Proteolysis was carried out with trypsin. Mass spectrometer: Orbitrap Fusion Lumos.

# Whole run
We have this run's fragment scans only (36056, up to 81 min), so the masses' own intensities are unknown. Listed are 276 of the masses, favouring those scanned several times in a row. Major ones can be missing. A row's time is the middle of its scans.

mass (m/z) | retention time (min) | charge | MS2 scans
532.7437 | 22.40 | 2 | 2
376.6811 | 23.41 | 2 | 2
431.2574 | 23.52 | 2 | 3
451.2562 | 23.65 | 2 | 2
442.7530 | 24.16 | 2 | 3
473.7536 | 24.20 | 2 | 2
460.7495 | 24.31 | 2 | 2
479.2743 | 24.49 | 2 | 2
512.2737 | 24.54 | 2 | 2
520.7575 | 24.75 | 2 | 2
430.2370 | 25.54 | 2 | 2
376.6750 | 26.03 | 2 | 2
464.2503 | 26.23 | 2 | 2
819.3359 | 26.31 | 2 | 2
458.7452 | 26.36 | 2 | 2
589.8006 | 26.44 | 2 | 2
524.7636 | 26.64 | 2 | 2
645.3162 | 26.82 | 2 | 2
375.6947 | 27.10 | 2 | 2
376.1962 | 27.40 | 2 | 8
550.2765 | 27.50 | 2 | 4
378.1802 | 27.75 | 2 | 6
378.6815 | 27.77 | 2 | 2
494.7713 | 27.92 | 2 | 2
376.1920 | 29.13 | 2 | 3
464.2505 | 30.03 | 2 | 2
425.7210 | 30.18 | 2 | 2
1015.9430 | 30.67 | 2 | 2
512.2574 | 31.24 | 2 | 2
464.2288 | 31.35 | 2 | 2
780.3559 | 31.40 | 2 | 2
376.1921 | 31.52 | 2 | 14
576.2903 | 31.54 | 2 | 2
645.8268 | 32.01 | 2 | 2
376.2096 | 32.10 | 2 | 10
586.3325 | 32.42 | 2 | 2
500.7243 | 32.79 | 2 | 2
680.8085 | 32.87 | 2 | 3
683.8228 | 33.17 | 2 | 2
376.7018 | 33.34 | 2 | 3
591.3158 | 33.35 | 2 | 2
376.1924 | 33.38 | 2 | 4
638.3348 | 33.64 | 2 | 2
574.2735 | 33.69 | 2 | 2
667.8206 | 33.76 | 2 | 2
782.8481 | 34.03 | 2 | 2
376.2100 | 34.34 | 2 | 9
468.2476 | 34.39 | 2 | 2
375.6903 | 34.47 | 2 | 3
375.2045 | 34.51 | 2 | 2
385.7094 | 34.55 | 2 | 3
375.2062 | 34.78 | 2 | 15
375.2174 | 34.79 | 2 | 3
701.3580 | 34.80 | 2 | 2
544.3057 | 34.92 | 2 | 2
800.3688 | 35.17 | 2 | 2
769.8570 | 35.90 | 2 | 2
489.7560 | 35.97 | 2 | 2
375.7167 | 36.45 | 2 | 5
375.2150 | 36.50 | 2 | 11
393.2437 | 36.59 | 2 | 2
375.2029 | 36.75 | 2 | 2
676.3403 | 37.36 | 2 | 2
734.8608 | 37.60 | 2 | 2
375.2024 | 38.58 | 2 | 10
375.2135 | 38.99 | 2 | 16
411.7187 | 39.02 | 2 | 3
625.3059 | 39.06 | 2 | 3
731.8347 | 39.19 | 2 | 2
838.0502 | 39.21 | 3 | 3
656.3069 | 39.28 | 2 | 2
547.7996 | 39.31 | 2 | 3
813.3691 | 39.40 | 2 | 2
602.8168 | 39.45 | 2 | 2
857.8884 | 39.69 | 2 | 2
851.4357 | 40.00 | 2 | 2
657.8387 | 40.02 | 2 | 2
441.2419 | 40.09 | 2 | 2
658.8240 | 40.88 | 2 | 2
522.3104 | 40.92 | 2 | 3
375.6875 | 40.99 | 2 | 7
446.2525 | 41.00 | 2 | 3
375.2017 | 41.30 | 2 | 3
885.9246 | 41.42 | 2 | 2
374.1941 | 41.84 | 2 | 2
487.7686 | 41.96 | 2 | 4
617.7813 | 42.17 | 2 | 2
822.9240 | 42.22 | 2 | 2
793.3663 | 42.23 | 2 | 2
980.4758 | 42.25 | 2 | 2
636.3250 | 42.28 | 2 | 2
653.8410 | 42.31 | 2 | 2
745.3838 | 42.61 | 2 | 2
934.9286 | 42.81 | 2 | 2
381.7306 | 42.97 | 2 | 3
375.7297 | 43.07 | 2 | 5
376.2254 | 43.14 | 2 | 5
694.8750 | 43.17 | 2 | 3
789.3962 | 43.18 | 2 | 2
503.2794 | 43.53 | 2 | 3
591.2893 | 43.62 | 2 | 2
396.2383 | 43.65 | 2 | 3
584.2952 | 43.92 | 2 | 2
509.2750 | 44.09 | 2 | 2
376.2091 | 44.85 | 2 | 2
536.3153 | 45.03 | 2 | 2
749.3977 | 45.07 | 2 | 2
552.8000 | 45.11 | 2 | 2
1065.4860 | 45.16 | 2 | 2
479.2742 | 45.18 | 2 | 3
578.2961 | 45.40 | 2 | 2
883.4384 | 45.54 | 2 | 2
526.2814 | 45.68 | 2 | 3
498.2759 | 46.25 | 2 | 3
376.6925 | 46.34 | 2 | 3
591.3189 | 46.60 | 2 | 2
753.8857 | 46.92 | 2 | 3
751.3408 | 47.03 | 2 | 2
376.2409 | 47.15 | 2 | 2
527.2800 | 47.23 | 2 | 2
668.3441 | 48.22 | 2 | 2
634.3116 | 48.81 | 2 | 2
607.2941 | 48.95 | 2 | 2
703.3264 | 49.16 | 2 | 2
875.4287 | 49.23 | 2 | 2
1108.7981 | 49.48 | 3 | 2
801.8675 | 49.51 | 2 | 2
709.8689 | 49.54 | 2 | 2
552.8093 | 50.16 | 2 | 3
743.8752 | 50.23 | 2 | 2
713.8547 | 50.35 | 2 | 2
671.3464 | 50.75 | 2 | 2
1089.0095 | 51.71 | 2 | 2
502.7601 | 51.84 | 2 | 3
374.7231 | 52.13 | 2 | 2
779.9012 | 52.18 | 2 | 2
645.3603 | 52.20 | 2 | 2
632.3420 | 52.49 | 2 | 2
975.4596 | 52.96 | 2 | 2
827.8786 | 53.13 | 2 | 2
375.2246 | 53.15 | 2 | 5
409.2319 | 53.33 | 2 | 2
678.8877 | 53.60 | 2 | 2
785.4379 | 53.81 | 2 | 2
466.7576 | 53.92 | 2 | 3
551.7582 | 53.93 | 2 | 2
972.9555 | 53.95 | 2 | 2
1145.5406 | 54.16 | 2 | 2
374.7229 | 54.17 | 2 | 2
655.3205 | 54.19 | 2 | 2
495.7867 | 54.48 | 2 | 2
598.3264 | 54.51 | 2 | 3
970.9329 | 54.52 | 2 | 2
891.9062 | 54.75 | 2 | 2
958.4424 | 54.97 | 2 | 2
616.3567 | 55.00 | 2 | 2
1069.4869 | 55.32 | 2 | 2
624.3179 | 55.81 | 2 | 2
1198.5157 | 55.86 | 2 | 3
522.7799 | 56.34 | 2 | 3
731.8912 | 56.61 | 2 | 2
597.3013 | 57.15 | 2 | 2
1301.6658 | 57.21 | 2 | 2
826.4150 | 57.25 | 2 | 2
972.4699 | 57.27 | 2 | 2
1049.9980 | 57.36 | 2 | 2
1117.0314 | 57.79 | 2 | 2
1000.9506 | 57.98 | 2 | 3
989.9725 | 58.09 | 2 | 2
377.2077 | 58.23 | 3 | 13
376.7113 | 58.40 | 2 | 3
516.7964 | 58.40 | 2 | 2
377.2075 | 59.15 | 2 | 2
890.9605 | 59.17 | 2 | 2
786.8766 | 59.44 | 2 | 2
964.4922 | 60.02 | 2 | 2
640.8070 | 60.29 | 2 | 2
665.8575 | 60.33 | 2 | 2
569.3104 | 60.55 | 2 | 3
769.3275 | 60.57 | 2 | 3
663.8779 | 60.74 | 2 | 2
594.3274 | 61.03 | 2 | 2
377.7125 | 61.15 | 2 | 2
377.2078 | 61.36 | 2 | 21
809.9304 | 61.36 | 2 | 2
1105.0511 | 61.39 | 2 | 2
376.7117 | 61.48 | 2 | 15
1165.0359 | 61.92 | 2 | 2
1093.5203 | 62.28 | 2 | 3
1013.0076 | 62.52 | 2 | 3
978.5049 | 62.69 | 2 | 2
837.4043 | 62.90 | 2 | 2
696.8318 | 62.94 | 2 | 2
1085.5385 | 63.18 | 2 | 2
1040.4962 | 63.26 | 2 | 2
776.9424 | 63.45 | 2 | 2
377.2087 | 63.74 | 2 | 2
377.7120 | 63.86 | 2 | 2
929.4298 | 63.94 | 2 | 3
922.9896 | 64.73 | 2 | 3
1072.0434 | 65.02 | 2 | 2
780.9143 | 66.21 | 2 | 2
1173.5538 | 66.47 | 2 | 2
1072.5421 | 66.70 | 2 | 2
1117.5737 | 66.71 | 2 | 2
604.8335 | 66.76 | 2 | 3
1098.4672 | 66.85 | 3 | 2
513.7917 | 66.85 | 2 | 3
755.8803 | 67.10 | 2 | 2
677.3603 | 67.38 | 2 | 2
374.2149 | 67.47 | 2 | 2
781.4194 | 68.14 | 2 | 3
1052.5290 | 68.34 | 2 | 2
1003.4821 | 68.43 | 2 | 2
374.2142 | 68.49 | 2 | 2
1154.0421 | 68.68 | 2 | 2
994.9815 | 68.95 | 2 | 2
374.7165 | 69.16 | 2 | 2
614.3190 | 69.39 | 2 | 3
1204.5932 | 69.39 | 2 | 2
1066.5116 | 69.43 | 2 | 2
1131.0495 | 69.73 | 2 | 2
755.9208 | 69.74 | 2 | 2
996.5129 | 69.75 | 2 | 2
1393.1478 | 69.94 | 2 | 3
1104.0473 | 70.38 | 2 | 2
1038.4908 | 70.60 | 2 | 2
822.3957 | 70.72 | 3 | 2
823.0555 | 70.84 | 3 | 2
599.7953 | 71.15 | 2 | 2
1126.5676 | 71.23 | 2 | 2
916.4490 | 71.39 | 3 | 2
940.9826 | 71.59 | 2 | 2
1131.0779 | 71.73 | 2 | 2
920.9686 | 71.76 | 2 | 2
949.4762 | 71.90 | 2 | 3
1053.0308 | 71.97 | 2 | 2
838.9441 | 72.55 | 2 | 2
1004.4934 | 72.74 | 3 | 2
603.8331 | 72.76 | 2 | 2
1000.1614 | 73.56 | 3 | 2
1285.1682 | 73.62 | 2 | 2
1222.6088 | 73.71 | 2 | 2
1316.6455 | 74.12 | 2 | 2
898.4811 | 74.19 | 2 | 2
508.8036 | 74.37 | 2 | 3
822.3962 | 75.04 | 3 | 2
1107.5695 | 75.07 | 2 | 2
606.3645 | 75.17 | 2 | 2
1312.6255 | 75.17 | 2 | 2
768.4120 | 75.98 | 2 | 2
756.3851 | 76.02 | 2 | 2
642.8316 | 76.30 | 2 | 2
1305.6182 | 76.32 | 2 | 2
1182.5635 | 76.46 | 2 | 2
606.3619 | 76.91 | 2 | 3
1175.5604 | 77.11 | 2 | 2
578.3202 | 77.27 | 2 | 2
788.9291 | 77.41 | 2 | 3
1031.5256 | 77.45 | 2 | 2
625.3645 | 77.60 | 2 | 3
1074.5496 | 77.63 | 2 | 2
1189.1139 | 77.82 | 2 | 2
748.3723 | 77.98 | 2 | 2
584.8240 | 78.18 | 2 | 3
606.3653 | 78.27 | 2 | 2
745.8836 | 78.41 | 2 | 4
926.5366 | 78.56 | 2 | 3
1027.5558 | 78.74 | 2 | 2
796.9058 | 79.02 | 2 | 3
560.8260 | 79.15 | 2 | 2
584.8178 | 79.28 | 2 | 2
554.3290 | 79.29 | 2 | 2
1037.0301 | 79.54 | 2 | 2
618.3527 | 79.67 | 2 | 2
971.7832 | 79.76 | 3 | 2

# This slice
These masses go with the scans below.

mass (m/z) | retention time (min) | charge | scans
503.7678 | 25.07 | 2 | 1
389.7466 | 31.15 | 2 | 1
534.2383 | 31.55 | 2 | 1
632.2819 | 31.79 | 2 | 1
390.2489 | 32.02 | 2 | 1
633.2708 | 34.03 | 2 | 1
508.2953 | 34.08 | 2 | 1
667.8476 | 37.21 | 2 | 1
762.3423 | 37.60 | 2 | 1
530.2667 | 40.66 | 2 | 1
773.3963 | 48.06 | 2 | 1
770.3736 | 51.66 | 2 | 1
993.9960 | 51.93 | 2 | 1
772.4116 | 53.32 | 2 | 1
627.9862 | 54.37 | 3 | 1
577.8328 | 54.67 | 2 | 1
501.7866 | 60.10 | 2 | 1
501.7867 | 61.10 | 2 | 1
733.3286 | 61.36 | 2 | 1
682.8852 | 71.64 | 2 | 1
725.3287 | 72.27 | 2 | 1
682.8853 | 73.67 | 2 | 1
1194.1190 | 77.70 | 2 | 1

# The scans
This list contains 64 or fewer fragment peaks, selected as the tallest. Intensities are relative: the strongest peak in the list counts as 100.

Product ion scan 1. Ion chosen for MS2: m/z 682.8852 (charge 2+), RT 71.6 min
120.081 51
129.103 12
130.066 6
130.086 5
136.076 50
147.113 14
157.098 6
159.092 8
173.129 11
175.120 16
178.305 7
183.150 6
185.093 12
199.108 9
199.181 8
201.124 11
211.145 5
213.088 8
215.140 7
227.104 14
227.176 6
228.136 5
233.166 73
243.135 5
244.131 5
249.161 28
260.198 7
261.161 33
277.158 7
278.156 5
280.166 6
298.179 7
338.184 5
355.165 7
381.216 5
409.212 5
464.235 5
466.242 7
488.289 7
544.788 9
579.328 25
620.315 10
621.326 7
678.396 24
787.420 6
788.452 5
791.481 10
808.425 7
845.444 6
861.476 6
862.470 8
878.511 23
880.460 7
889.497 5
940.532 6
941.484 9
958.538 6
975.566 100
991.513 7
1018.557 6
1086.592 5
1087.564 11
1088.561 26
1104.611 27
Match: FLEPSLVLQYR, confident
Fragment ions:
120.081 → F immonium
136.076 → Y immonium
157.098 → internal PS-CO
173.129 → internal SL-CO
175.120 → y1
185.093 → internal PS
199.108 → internal EP-CO
201.124 → internal SL
215.140 → internal LE-CO
227.104 → internal EP
233.166 → a2
243.135 → internal LE
261.161 → b2
280.166 → internal PSL-H2O
298.179 → internal PSL
338.184 → y2
466.242 → y3
488.289 → y8++
579.328 → y4
678.396 → y5
791.481 → y6
878.511 → y7
958.538 → y8-NH3
975.566 → y8
1086.592 → y9-H2O
1104.611 → y9

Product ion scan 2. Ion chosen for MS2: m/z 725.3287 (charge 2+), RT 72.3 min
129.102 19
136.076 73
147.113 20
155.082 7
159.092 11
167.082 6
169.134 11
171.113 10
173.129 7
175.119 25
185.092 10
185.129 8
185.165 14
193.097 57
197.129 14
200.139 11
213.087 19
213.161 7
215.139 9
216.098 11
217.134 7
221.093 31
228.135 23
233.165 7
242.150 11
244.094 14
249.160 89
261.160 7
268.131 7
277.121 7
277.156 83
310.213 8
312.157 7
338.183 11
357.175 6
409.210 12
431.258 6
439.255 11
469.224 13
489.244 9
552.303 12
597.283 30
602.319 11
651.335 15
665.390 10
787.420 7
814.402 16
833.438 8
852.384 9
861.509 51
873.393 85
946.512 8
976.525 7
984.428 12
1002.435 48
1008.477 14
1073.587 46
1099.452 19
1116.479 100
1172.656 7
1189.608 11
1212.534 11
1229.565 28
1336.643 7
Match: GYLNEFEQMYR, confident
Fragment ions:
136.076 → Y immonium
175.119 → y1
193.097 → a2
200.139 → internal LN-CO
216.098 → internal NE-CO
221.093 → b2
228.135 → internal LN
244.094 → internal NE
249.160 → internal YL-CO
277.121 → internal EF
277.156 → internal YL
338.183 → y2
357.175 → internal LNE
469.224 → y3
597.283 → y4
873.393 → y6
984.428 → y7-H2O
1002.435 → y7
1099.452 → y8-NH3
1116.479 → y8
1212.534 → y9-NH3
1229.565 → y9

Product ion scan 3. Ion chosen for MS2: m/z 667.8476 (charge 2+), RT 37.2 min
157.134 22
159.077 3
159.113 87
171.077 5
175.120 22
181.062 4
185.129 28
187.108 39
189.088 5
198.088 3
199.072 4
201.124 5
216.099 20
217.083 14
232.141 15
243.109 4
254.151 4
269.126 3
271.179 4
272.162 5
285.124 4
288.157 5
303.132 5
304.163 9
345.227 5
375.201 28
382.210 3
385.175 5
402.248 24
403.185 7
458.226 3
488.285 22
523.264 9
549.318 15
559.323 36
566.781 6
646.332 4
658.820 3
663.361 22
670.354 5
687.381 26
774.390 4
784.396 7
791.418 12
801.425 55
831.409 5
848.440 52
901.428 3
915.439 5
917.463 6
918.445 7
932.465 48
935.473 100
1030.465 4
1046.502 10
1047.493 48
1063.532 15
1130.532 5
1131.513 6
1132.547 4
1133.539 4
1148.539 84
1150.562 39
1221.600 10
Match: LASQSGQNFGLGR, confident
Fragment ions:
157.134 → a2
159.077 → internal AS
175.120 → y1
185.129 → b2
198.088 → internal SQ-H2O
216.099 → internal SQ
232.141 → y2
243.109 → internal QN
254.151 → b3-H2O
272.162 → b3
303.132 → internal SQS
345.227 → y3
382.210 → b4-H2O
402.248 → y4
523.264 → y10-H2O++
549.318 → y5
566.781 → y11-H2O++
646.332 → y6-NH3
663.361 → y6
774.390 → y7-NH3
791.418 → y7
831.409 → y8-NH3
848.440 → y8
915.439 → b9-H2O
917.463 → y9-H2O
918.445 → y9-NH3
935.473 → y9
1046.502 → y10-NH3
1063.532 → y10
1132.547 → y11-H2O
1133.539 → y11-NH3
1150.562 → y11
1221.600 → y12

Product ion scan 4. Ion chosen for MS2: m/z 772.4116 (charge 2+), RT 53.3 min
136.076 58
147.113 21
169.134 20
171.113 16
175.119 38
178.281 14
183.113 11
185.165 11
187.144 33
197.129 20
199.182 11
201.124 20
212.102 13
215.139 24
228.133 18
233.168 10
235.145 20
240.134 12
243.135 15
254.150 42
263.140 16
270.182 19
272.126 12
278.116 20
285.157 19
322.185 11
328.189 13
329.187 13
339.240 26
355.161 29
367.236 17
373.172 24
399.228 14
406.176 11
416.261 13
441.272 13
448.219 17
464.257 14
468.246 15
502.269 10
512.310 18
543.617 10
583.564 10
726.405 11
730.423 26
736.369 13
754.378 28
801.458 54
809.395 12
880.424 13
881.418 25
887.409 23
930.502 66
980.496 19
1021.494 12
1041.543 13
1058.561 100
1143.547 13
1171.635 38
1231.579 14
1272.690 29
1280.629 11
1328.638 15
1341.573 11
Match: DGVTLQEANSILQR, confident
Fragment ions:
175.119 → y1
272.126 → b3
355.161 → b4-H2O
373.172 → b4
416.261 → y3
468.246 → b5-H2O
730.423 → y6
801.458 → y7
930.502 → y8
1041.543 → y9-NH3
1058.561 → y9
1171.635 → y10
1272.690 → y11

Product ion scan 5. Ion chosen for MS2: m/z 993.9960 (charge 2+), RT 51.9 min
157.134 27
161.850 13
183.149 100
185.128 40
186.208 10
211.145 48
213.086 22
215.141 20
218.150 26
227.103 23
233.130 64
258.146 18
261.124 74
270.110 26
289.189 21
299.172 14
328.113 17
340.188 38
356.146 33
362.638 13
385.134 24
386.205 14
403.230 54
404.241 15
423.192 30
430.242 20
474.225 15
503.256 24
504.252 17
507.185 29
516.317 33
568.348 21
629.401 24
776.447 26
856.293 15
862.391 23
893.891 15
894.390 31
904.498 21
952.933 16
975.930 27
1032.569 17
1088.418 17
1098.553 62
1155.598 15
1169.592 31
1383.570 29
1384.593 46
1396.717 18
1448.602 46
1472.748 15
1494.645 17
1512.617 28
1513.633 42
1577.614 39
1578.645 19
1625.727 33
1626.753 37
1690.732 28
Match: LALGPDDSDAQQM[+15.9949]LLNAAK, confident
Fragment ions:
157.134 → a2
185.128 → b2
218.150 → y2
289.189 → y3
386.205 → y4-NH3
403.230 → y4
516.317 → y5
629.401 → y6
776.447 → y7
904.498 → y8
1032.569 → y9

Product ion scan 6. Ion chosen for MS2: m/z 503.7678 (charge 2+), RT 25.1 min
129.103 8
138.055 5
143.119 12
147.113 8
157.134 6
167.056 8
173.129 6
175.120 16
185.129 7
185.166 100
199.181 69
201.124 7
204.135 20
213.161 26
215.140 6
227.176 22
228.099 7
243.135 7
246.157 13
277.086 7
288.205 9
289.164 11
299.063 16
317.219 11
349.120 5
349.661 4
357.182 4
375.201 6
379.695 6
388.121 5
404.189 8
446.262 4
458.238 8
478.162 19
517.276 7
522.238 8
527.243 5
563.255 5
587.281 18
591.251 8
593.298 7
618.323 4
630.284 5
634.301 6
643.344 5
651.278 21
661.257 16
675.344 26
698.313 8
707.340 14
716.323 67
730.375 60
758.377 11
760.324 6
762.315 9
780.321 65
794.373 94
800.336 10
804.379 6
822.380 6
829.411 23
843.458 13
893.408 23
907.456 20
Match: VLSNM[+15.9949]EIGK, confident
Fragment ions:
129.103 → y1-H2O
147.113 → y1
185.166 → a2
204.135 → y2
213.161 → b2
317.219 → y3
349.120 → internal SNM[+15.9949]
446.262 → y4
478.162 → internal SNM[+15.9949]E
593.298 → y5
643.344 → y6-CH4SO
707.340 → y6
730.375 → y7-CH4SO
794.373 → y7
843.458 → y8-CH4SO
907.456 → y8

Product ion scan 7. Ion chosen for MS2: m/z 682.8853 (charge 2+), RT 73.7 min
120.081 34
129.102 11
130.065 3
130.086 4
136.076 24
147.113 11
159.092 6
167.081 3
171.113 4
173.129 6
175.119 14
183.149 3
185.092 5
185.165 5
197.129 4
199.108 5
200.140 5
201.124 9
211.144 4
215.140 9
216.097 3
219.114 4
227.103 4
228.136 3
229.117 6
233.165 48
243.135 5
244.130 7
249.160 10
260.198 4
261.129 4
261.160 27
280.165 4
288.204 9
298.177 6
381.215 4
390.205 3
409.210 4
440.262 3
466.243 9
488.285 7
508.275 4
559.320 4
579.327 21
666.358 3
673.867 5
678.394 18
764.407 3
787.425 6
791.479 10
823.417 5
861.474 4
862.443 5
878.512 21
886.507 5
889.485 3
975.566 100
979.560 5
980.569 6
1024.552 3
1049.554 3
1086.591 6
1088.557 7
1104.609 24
The same precursor as scan 1, but 2 min later. Shared peaks include scan 1's y3, y4, y5, y6, y7, y8, y8++ and y9.
Match: FLEPSLVLQYR, confident
Fragment ions:
120.081 → F immonium
136.076 → Y immonium
167.081 → internal PS-H2O
173.129 → internal SL-CO
175.119 → y1
185.092 → internal PS
199.108 → internal EP-CO
201.124 → internal SL
215.140 → internal LE-CO
227.103 → internal EP
233.165 → a2
243.135 → internal LE
261.160 → b2
280.165 → internal PSL-H2O
298.177 → internal PSL
390.205 → b3
466.243 → y3
488.285 → y8++
579.327 → y4
678.394 → y5
791.479 → y6
878.512 → y7
975.566 → y8
1086.591 → y9-H2O
1104.609 → y9

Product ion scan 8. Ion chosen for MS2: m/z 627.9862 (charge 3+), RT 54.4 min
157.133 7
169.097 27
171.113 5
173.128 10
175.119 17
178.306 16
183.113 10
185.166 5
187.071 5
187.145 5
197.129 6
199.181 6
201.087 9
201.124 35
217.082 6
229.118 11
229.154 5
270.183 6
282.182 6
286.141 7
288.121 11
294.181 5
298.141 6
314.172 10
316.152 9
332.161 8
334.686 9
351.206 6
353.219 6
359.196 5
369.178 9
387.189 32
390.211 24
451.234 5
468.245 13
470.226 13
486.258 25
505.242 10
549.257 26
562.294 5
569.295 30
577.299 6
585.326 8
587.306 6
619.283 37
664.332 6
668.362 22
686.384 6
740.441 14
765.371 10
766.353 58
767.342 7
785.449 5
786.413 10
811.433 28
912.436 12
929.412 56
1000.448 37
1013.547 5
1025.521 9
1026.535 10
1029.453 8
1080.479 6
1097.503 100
Match: VTDAVVTVPAYFNDSQR, confident
Fragment ions:
169.097 → internal PA
171.113 → internal AV
173.128 → a2
175.119 → y1
183.113 → b2-H2O
187.071 → internal DA
197.129 → internal VP
201.124 → b2
217.082 → internal TD
270.183 → internal AVV
286.141 → internal DAV
288.121 → internal TDA
298.141 → b3-H2O
316.152 → b3
332.161 → internal PAY
359.196 → a4
369.178 → b4-H2O
387.189 → b4
390.211 → y3
468.245 → b5-H2O
486.258 → b5
505.242 → y4
549.257 → y9++
585.326 → b6
619.283 → y5
668.362 → b7-H2O
686.384 → b7
766.353 → y6
785.449 → b8
929.412 → y7
1000.448 → y8
1080.479 → y9-NH3
1097.503 → y9

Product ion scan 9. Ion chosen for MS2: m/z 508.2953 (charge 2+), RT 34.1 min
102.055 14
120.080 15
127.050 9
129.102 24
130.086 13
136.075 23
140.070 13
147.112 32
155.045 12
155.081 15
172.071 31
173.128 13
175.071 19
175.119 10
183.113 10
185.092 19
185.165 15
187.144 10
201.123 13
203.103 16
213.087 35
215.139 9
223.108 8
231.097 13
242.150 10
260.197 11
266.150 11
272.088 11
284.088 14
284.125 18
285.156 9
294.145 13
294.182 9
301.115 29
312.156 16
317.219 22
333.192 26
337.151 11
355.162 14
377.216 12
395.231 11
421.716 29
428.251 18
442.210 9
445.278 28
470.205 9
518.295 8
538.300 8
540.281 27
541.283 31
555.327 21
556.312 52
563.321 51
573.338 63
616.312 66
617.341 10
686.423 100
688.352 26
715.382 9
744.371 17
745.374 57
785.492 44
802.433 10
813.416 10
Match: ETVIQQGLK, confident
Fragment ions:
102.055 → a1
129.102 → y1-H2O
130.086 → y1-NH3
147.112 → y1
203.103 → a2
213.087 → b2-H2O
231.097 → b2
260.197 → y2
312.156 → b3-H2O
317.219 → y3
428.251 → y4-NH3
445.278 → y4
556.312 → y5-NH3
573.338 → y5
686.423 → y6
785.492 → y7

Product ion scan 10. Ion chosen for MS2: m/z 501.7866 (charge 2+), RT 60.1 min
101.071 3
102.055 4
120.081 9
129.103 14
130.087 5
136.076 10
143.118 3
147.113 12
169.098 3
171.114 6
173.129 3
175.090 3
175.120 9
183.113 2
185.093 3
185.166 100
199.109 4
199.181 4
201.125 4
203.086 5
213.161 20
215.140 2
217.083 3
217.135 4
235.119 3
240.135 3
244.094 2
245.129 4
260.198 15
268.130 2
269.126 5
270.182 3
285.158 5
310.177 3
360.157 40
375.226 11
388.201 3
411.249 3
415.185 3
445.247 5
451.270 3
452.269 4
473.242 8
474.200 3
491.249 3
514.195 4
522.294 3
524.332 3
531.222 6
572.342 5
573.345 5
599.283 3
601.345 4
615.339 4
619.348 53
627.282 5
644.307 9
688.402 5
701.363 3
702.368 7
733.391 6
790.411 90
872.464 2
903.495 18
Match: VIGNPFDLK, confident
Fragment ions:
120.081 → F immonium
129.103 → y1-H2O
130.087 → y1-NH3
143.118 → internal IG-CO
147.113 → y1
171.114 → internal IG
185.166 → a2
213.161 → b2
217.135 → internal PF-CO
245.129 → internal PF
260.198 → y2
269.126 → internal GNP
270.182 → b3
285.158 → internal IGN
310.177 → y5++
360.157 → internal PFD
375.226 → y3
473.242 → internal PFDL
474.200 → internal NPFD
522.294 → y4
619.348 → y5
733.391 → y6
790.411 → y7
903.495 → y8

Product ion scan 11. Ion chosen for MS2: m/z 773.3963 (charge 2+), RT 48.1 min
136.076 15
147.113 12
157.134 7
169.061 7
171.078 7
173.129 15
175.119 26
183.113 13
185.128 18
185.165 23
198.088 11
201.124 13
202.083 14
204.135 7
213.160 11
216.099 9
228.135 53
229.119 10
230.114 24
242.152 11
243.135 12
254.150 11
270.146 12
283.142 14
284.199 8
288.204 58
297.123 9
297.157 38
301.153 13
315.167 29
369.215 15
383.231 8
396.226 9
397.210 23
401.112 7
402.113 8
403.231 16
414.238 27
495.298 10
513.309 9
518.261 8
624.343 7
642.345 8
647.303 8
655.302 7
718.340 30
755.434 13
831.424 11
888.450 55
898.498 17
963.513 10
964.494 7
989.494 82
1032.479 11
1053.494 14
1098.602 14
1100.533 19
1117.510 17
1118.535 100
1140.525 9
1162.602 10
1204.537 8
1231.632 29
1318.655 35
Match: INSIETGLAEDDLR, confident
Fragment ions:
157.134 → internal LA-CO
173.129 → internal SI-CO
175.119 → y1
183.113 → internal SI-H2O
185.128 → internal LA
201.124 → internal SI
202.083 → internal NS
228.135 → b2
229.119 → internal DL
242.152 → internal GLA
243.135 → internal IE
288.204 → y2
297.157 → b3-H2O
315.167 → b3
403.231 → y3
518.261 → y4
647.303 → y5
718.340 → y6
831.424 → y7
888.450 → y8
989.494 → y9
1100.533 → y10-H2O
1118.535 → y10
1231.632 → y11
1318.655 → y12

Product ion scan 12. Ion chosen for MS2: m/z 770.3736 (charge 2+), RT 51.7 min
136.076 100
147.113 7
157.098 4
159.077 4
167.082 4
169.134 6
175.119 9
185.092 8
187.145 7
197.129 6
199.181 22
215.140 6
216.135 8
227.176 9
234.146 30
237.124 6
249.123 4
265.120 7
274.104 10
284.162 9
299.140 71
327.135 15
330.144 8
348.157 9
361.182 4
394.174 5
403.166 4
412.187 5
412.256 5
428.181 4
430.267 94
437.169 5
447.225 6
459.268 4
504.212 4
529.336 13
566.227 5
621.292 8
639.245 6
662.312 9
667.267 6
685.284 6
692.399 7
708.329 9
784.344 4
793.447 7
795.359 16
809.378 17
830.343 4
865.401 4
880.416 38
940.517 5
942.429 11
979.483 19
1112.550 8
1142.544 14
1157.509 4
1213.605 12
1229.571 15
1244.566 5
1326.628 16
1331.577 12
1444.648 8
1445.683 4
Match: YYTGDFTYVPVSK, confident
Fragment ions:
136.076 → Y immonium
147.113 → y1
159.077 → internal TG
169.134 → internal VP-CO
197.129 → internal VP
216.135 → y2-H2O
234.146 → y2
237.124 → internal YT-CO
249.123 → internal FT
265.120 → internal YT
274.104 → internal TGD
284.162 → internal PVS
299.140 → a2
327.135 → b2
394.174 → internal FTY-H2O
412.187 → internal FTY
412.256 → y4-H2O
428.181 → b3
430.267 → y4
437.169 → internal YTGD
529.336 → y5
692.399 → y6
793.447 → y7
830.343 → b7-H2O
940.517 → y8
1213.605 → y11

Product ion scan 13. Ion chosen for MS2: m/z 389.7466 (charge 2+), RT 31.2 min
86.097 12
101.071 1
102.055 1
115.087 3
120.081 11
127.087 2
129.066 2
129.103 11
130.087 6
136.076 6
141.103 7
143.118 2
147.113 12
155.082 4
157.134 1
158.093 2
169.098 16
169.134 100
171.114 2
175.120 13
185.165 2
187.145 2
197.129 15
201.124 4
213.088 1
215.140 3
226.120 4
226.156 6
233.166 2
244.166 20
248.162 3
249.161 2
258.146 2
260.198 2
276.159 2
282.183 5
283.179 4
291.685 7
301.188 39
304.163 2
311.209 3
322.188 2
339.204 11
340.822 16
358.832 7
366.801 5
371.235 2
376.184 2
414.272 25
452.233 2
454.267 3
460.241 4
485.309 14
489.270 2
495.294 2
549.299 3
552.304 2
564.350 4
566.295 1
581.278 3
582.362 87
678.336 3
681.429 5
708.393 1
Match: PAPVVAPK, possible / TLKAAFK, unlikely
More than one sequence is compatible with the scan.
Fragment ions, taking the likeliest candidate:
129.103 → y1-H2O
130.087 → y1-NH3
141.103 → a2
147.113 → y1
169.098 → b2
226.156 → y2-H2O
244.166 → y2
414.272 → y4
681.429 → y7

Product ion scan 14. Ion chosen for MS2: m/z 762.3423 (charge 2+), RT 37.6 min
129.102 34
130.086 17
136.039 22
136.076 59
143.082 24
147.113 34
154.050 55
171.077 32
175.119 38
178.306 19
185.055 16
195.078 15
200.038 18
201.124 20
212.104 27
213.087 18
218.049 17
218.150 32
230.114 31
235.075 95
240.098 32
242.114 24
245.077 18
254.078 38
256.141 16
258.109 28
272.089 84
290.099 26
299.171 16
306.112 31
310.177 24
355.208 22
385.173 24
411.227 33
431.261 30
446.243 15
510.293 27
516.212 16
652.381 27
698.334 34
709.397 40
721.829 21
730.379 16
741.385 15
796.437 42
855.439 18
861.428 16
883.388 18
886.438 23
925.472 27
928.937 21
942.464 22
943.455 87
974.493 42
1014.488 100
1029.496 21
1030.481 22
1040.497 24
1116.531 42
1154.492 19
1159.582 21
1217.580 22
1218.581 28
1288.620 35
Match: SM[+15.9949]ATSSSNYFNVAK at M+1, probable
Fragment ions:
129.102 → y1-H2O
130.086 → y1-NH3
136.076 → Y immonium
147.113 → y1
171.077 → b2-CH4SO
201.124 → y2-NH3
218.150 → y2
235.075 → b2
242.114 → b3-CH4SO
306.112 → b3
431.261 → y4
741.385 → y6
855.439 → y7
942.464 → y8
1029.496 → y9
1116.531 → y10
1217.580 → y11
1218.581 → y11 isotope
1288.620 → y12

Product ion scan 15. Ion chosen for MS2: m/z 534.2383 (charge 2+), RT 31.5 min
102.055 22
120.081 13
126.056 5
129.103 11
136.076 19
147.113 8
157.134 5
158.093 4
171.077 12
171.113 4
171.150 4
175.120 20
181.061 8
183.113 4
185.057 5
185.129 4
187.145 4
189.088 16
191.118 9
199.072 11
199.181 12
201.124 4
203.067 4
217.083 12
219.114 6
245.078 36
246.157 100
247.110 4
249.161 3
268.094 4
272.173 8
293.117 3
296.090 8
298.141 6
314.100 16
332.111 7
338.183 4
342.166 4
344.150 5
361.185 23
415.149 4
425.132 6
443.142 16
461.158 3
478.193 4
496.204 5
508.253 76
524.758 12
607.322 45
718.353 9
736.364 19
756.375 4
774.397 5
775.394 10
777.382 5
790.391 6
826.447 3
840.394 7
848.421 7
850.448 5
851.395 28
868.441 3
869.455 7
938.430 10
Match: ESDEVFDAR, confident
Fragment ions:
102.055 → a1
120.081 → F immonium
158.093 → y1-NH3
175.120 → y1
185.057 → internal SD-H2O
189.088 → a2
199.072 → b2-H2O
203.067 → internal SD
217.083 → b2
245.078 → internal DE
246.157 → y2
314.100 → b3-H2O
332.111 → b3
361.185 → y3
443.142 → b4-H2O
461.158 → b4
508.253 → y4
607.322 → y5
718.353 → y6-H2O
736.364 → y6
851.395 → y7
938.430 → y8

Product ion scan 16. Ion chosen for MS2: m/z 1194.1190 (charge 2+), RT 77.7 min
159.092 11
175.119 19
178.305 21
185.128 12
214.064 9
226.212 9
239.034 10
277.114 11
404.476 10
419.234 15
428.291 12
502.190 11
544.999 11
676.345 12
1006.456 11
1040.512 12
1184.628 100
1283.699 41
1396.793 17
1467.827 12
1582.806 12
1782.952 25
Match: ALYAWAEDAIVPVEAIGSNIER, probable
Fragment ions:
159.092 → W immonium
175.119 → y1
185.128 → b2
419.234 → b4
676.345 → b6
1184.628 → y11
1283.699 → y12
1396.793 → y13
1467.827 → y14
1782.952 → y17

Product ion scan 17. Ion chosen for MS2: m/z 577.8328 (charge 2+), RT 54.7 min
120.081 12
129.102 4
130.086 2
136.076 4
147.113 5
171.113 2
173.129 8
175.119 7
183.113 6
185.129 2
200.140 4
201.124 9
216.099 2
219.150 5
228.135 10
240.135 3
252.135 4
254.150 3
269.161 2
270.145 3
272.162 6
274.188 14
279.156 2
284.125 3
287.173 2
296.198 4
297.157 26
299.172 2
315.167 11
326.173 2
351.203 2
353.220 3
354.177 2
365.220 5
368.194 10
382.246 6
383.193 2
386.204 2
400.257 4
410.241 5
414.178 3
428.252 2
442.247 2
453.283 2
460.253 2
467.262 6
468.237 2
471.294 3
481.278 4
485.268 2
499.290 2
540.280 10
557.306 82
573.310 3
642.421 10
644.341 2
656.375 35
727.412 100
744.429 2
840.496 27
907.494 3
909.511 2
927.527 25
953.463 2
Match: GGLSIAVPGEVR, confident
Fragment ions:
171.113 → internal GL
173.129 → internal LS-CO
175.119 → y1
183.113 → internal LS-H2O
185.129 → internal IA
200.140 → a3
201.124 → internal LS
228.135 → b3
254.150 → internal VPG
272.162 → internal SIA
274.188 → y2
284.125 → internal PGE
287.173 → a4
297.157 → b4-H2O
315.167 → b4
383.193 → internal VPGE
386.204 → y3-NH3
400.257 → a5
410.241 → b5-H2O
428.252 → b5
442.247 → y4-H2O
460.253 → y4
471.294 → a6
481.278 → b6-H2O
499.290 → b6
540.280 → y5-NH3
557.306 → y5
656.375 → y6
727.412 → y7
840.496 → y8
909.511 → y9-H2O
927.527 → y9

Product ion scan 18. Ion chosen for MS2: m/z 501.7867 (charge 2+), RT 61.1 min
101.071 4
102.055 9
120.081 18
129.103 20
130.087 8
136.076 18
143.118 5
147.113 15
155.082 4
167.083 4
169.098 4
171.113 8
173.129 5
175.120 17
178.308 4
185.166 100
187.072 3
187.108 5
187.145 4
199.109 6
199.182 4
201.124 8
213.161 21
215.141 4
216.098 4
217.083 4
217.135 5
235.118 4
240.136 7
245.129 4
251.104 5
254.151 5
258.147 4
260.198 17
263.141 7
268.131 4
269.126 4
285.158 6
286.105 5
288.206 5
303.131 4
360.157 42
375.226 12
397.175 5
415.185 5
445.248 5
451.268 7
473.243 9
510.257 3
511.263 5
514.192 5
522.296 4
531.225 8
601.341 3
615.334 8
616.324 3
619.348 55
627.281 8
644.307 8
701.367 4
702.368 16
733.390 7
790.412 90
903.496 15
Same precursor as scan 10. Shared peaks include that scan's y1, y2, y3, y4, y5, y6, y7 and y8.
Match: VIGNPFDLK, confident
Fragment ions:
120.081 → F immonium
129.103 → y1-H2O
130.087 → y1-NH3
143.118 → internal IG-CO
147.113 → y1
171.113 → internal IG
185.166 → a2
213.161 → b2
217.135 → internal PF-CO
245.129 → internal PF
260.198 → y2
269.126 → internal GNP
285.158 → internal IGN
360.157 → internal PFD
375.226 → y3
473.243 → internal PFDL
522.296 → y4
601.341 → y5-H2O
619.348 → y5
733.390 → y6
790.412 → y7
903.496 → y8

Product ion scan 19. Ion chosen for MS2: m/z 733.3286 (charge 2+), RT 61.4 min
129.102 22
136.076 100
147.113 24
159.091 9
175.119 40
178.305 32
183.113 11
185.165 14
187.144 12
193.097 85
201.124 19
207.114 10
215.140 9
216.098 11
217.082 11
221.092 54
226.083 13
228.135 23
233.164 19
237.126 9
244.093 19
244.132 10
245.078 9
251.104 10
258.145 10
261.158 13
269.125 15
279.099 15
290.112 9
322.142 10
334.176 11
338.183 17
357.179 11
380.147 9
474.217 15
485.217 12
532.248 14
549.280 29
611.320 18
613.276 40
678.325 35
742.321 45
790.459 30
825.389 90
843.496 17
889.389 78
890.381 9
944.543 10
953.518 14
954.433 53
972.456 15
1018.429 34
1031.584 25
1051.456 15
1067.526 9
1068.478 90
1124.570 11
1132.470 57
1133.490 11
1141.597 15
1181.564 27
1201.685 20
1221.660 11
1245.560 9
Compared with scan 2, this peptide measures about 16.00 Da heavier. Recurring here: that scan's b2, y1 and y2. Shifted by that mass: scan 2's y3 to 485.217, y4 to 613.276, y6 to 889.389, y7 to 1018.429, y8 to 1132.470.
Match: GYLNEFEQM[+15.9949]YR, confident
Fragment ions:
136.076 → Y immonium
175.119 → y1
193.097 → a2
221.092 → b2
334.176 → b3
338.183 → y2
357.179 → internal LNE
485.217 → y3
549.280 → y4-CH4SO
613.276 → y4
678.325 → y5-CH4SO
742.321 → y5
825.389 → y6-CH4SO
889.389 → y6
954.433 → y7-CH4SO
1018.429 → y7
1068.478 → y8-CH4SO
1132.470 → y8
1181.564 → y9-CH4SO
1245.560 → y9

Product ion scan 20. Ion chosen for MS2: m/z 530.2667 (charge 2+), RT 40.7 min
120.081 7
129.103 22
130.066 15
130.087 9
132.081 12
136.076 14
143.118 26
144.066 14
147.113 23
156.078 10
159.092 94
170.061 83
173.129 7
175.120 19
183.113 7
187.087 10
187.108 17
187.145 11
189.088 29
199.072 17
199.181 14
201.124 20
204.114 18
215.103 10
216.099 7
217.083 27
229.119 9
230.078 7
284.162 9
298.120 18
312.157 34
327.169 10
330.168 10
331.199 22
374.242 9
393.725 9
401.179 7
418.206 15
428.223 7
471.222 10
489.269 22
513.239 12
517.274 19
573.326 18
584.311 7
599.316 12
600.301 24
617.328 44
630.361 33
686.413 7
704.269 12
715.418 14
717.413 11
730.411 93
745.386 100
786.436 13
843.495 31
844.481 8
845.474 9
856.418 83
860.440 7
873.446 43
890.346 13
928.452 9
Match: WQDLVNER, confident
Fragment ions:
159.092 → W immonium
175.120 → y1
298.120 → b2-NH3
401.179 → y3-NH3
418.206 → y3
428.223 → y7-H2O++
517.274 → y4
630.361 → y5
745.386 → y6
856.418 → y7-NH3
873.446 → y7

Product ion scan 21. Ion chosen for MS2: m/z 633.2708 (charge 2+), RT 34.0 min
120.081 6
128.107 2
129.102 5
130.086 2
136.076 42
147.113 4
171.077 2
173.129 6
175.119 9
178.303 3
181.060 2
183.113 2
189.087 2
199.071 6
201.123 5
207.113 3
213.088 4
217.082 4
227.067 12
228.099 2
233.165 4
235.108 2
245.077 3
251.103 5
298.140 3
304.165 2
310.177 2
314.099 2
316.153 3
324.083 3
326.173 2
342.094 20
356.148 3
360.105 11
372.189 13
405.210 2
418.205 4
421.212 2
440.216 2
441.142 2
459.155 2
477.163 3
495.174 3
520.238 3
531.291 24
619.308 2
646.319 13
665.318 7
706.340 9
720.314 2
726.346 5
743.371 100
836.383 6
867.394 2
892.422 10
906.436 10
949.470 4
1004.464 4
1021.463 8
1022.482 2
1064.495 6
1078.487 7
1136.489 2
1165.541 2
Match: EDDYPDLNER, confident
Fragment ions:
136.076 → Y immonium
175.119 → y1
213.088 → internal PD
217.082 → a2
227.067 → b2-H2O
245.077 → b2
304.165 → y2
326.173 → internal PDL
342.094 → b3-H2O
360.105 → b3
372.189 → y6++
418.205 → y3
440.216 → internal PDLN
531.291 → y4
646.319 → y5
726.346 → y6-NH3
743.371 → y6
906.436 → y7
1021.463 → y8
1136.489 → y9

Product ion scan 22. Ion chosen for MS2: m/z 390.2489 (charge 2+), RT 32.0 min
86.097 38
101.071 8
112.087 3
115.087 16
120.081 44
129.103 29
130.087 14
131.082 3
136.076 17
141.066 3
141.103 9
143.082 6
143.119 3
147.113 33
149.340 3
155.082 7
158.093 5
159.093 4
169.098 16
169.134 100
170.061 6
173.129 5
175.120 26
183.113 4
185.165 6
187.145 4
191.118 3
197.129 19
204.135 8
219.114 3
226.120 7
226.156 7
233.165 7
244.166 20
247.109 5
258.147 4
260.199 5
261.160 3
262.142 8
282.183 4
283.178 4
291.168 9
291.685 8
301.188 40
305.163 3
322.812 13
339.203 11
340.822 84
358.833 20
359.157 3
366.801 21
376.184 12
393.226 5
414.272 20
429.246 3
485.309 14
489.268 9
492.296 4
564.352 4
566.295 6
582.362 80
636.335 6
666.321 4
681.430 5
Match: PAPVVAPK at M+1, likely
Fragment ions:
129.103 → y1-H2O
130.087 → y1-NH3
141.103 → a2
147.113 → y1
169.098 → b2
226.156 → y2-H2O
244.166 → y2
414.272 → y4
681.430 → y7

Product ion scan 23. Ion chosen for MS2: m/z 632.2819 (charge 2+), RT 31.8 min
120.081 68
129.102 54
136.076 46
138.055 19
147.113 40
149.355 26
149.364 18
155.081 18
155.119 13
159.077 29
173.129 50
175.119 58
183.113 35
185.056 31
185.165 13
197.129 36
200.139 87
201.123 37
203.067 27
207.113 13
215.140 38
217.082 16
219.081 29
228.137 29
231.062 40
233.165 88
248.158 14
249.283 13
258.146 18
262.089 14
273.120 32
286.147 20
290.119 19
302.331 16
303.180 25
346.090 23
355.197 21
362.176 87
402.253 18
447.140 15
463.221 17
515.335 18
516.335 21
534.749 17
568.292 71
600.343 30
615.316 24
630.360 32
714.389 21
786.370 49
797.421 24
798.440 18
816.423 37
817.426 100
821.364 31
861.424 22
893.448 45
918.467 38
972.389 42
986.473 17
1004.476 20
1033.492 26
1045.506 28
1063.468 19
Match: DDDTGEDLVQR at M+1, confident
Fragment ions:
175.119 → y1
203.067 → a2
231.062 → b2
286.147 → y2-NH3
303.180 → y2
346.090 → b3
402.253 → y3
447.140 → b4
515.335 → y4
516.335 → y4 isotope
630.360 → y5
816.423 → y7
817.426 → y7 isotope

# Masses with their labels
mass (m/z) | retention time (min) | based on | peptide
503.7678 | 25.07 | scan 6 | VLSNM[+15.9949]EIGK
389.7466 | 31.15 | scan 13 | PAPVVAPK (only a guess)
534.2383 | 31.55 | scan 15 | ESDEVFDAR
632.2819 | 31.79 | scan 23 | DDDTGEDLVQR at M+1
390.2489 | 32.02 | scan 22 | PAPVVAPK at M+1 (uncertain)
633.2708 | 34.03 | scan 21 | EDDYPDLNER
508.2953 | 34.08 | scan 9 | ETVIQQGLK
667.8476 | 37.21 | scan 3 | LASQSGQNFGLGR
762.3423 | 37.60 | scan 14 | SM[+15.9949]ATSSSNYFNVAK at M+1
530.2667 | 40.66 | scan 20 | WQDLVNER
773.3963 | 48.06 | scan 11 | INSIETGLAEDDLR
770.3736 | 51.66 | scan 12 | YYTGDFTYVPVSK
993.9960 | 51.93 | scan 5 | LALGPDDSDAQQM[+15.9949]LLNAAK
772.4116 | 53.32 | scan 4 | DGVTLQEANSILQR
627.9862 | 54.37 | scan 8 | VTDAVVTVPAYFNDSQR
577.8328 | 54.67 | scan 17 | GGLSIAVPGEVR
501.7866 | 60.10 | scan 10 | VIGNPFDLK
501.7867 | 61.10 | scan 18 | VIGNPFDLK
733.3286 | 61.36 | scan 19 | GYLNEFEQM[+15.9949]YR
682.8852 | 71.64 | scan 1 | FLEPSLVLQYR
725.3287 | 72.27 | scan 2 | GYLNEFEQMYR
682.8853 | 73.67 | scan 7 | FLEPSLVLQYR
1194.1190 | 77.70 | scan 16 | ALYAWAEDAIVPVEAIGSNIER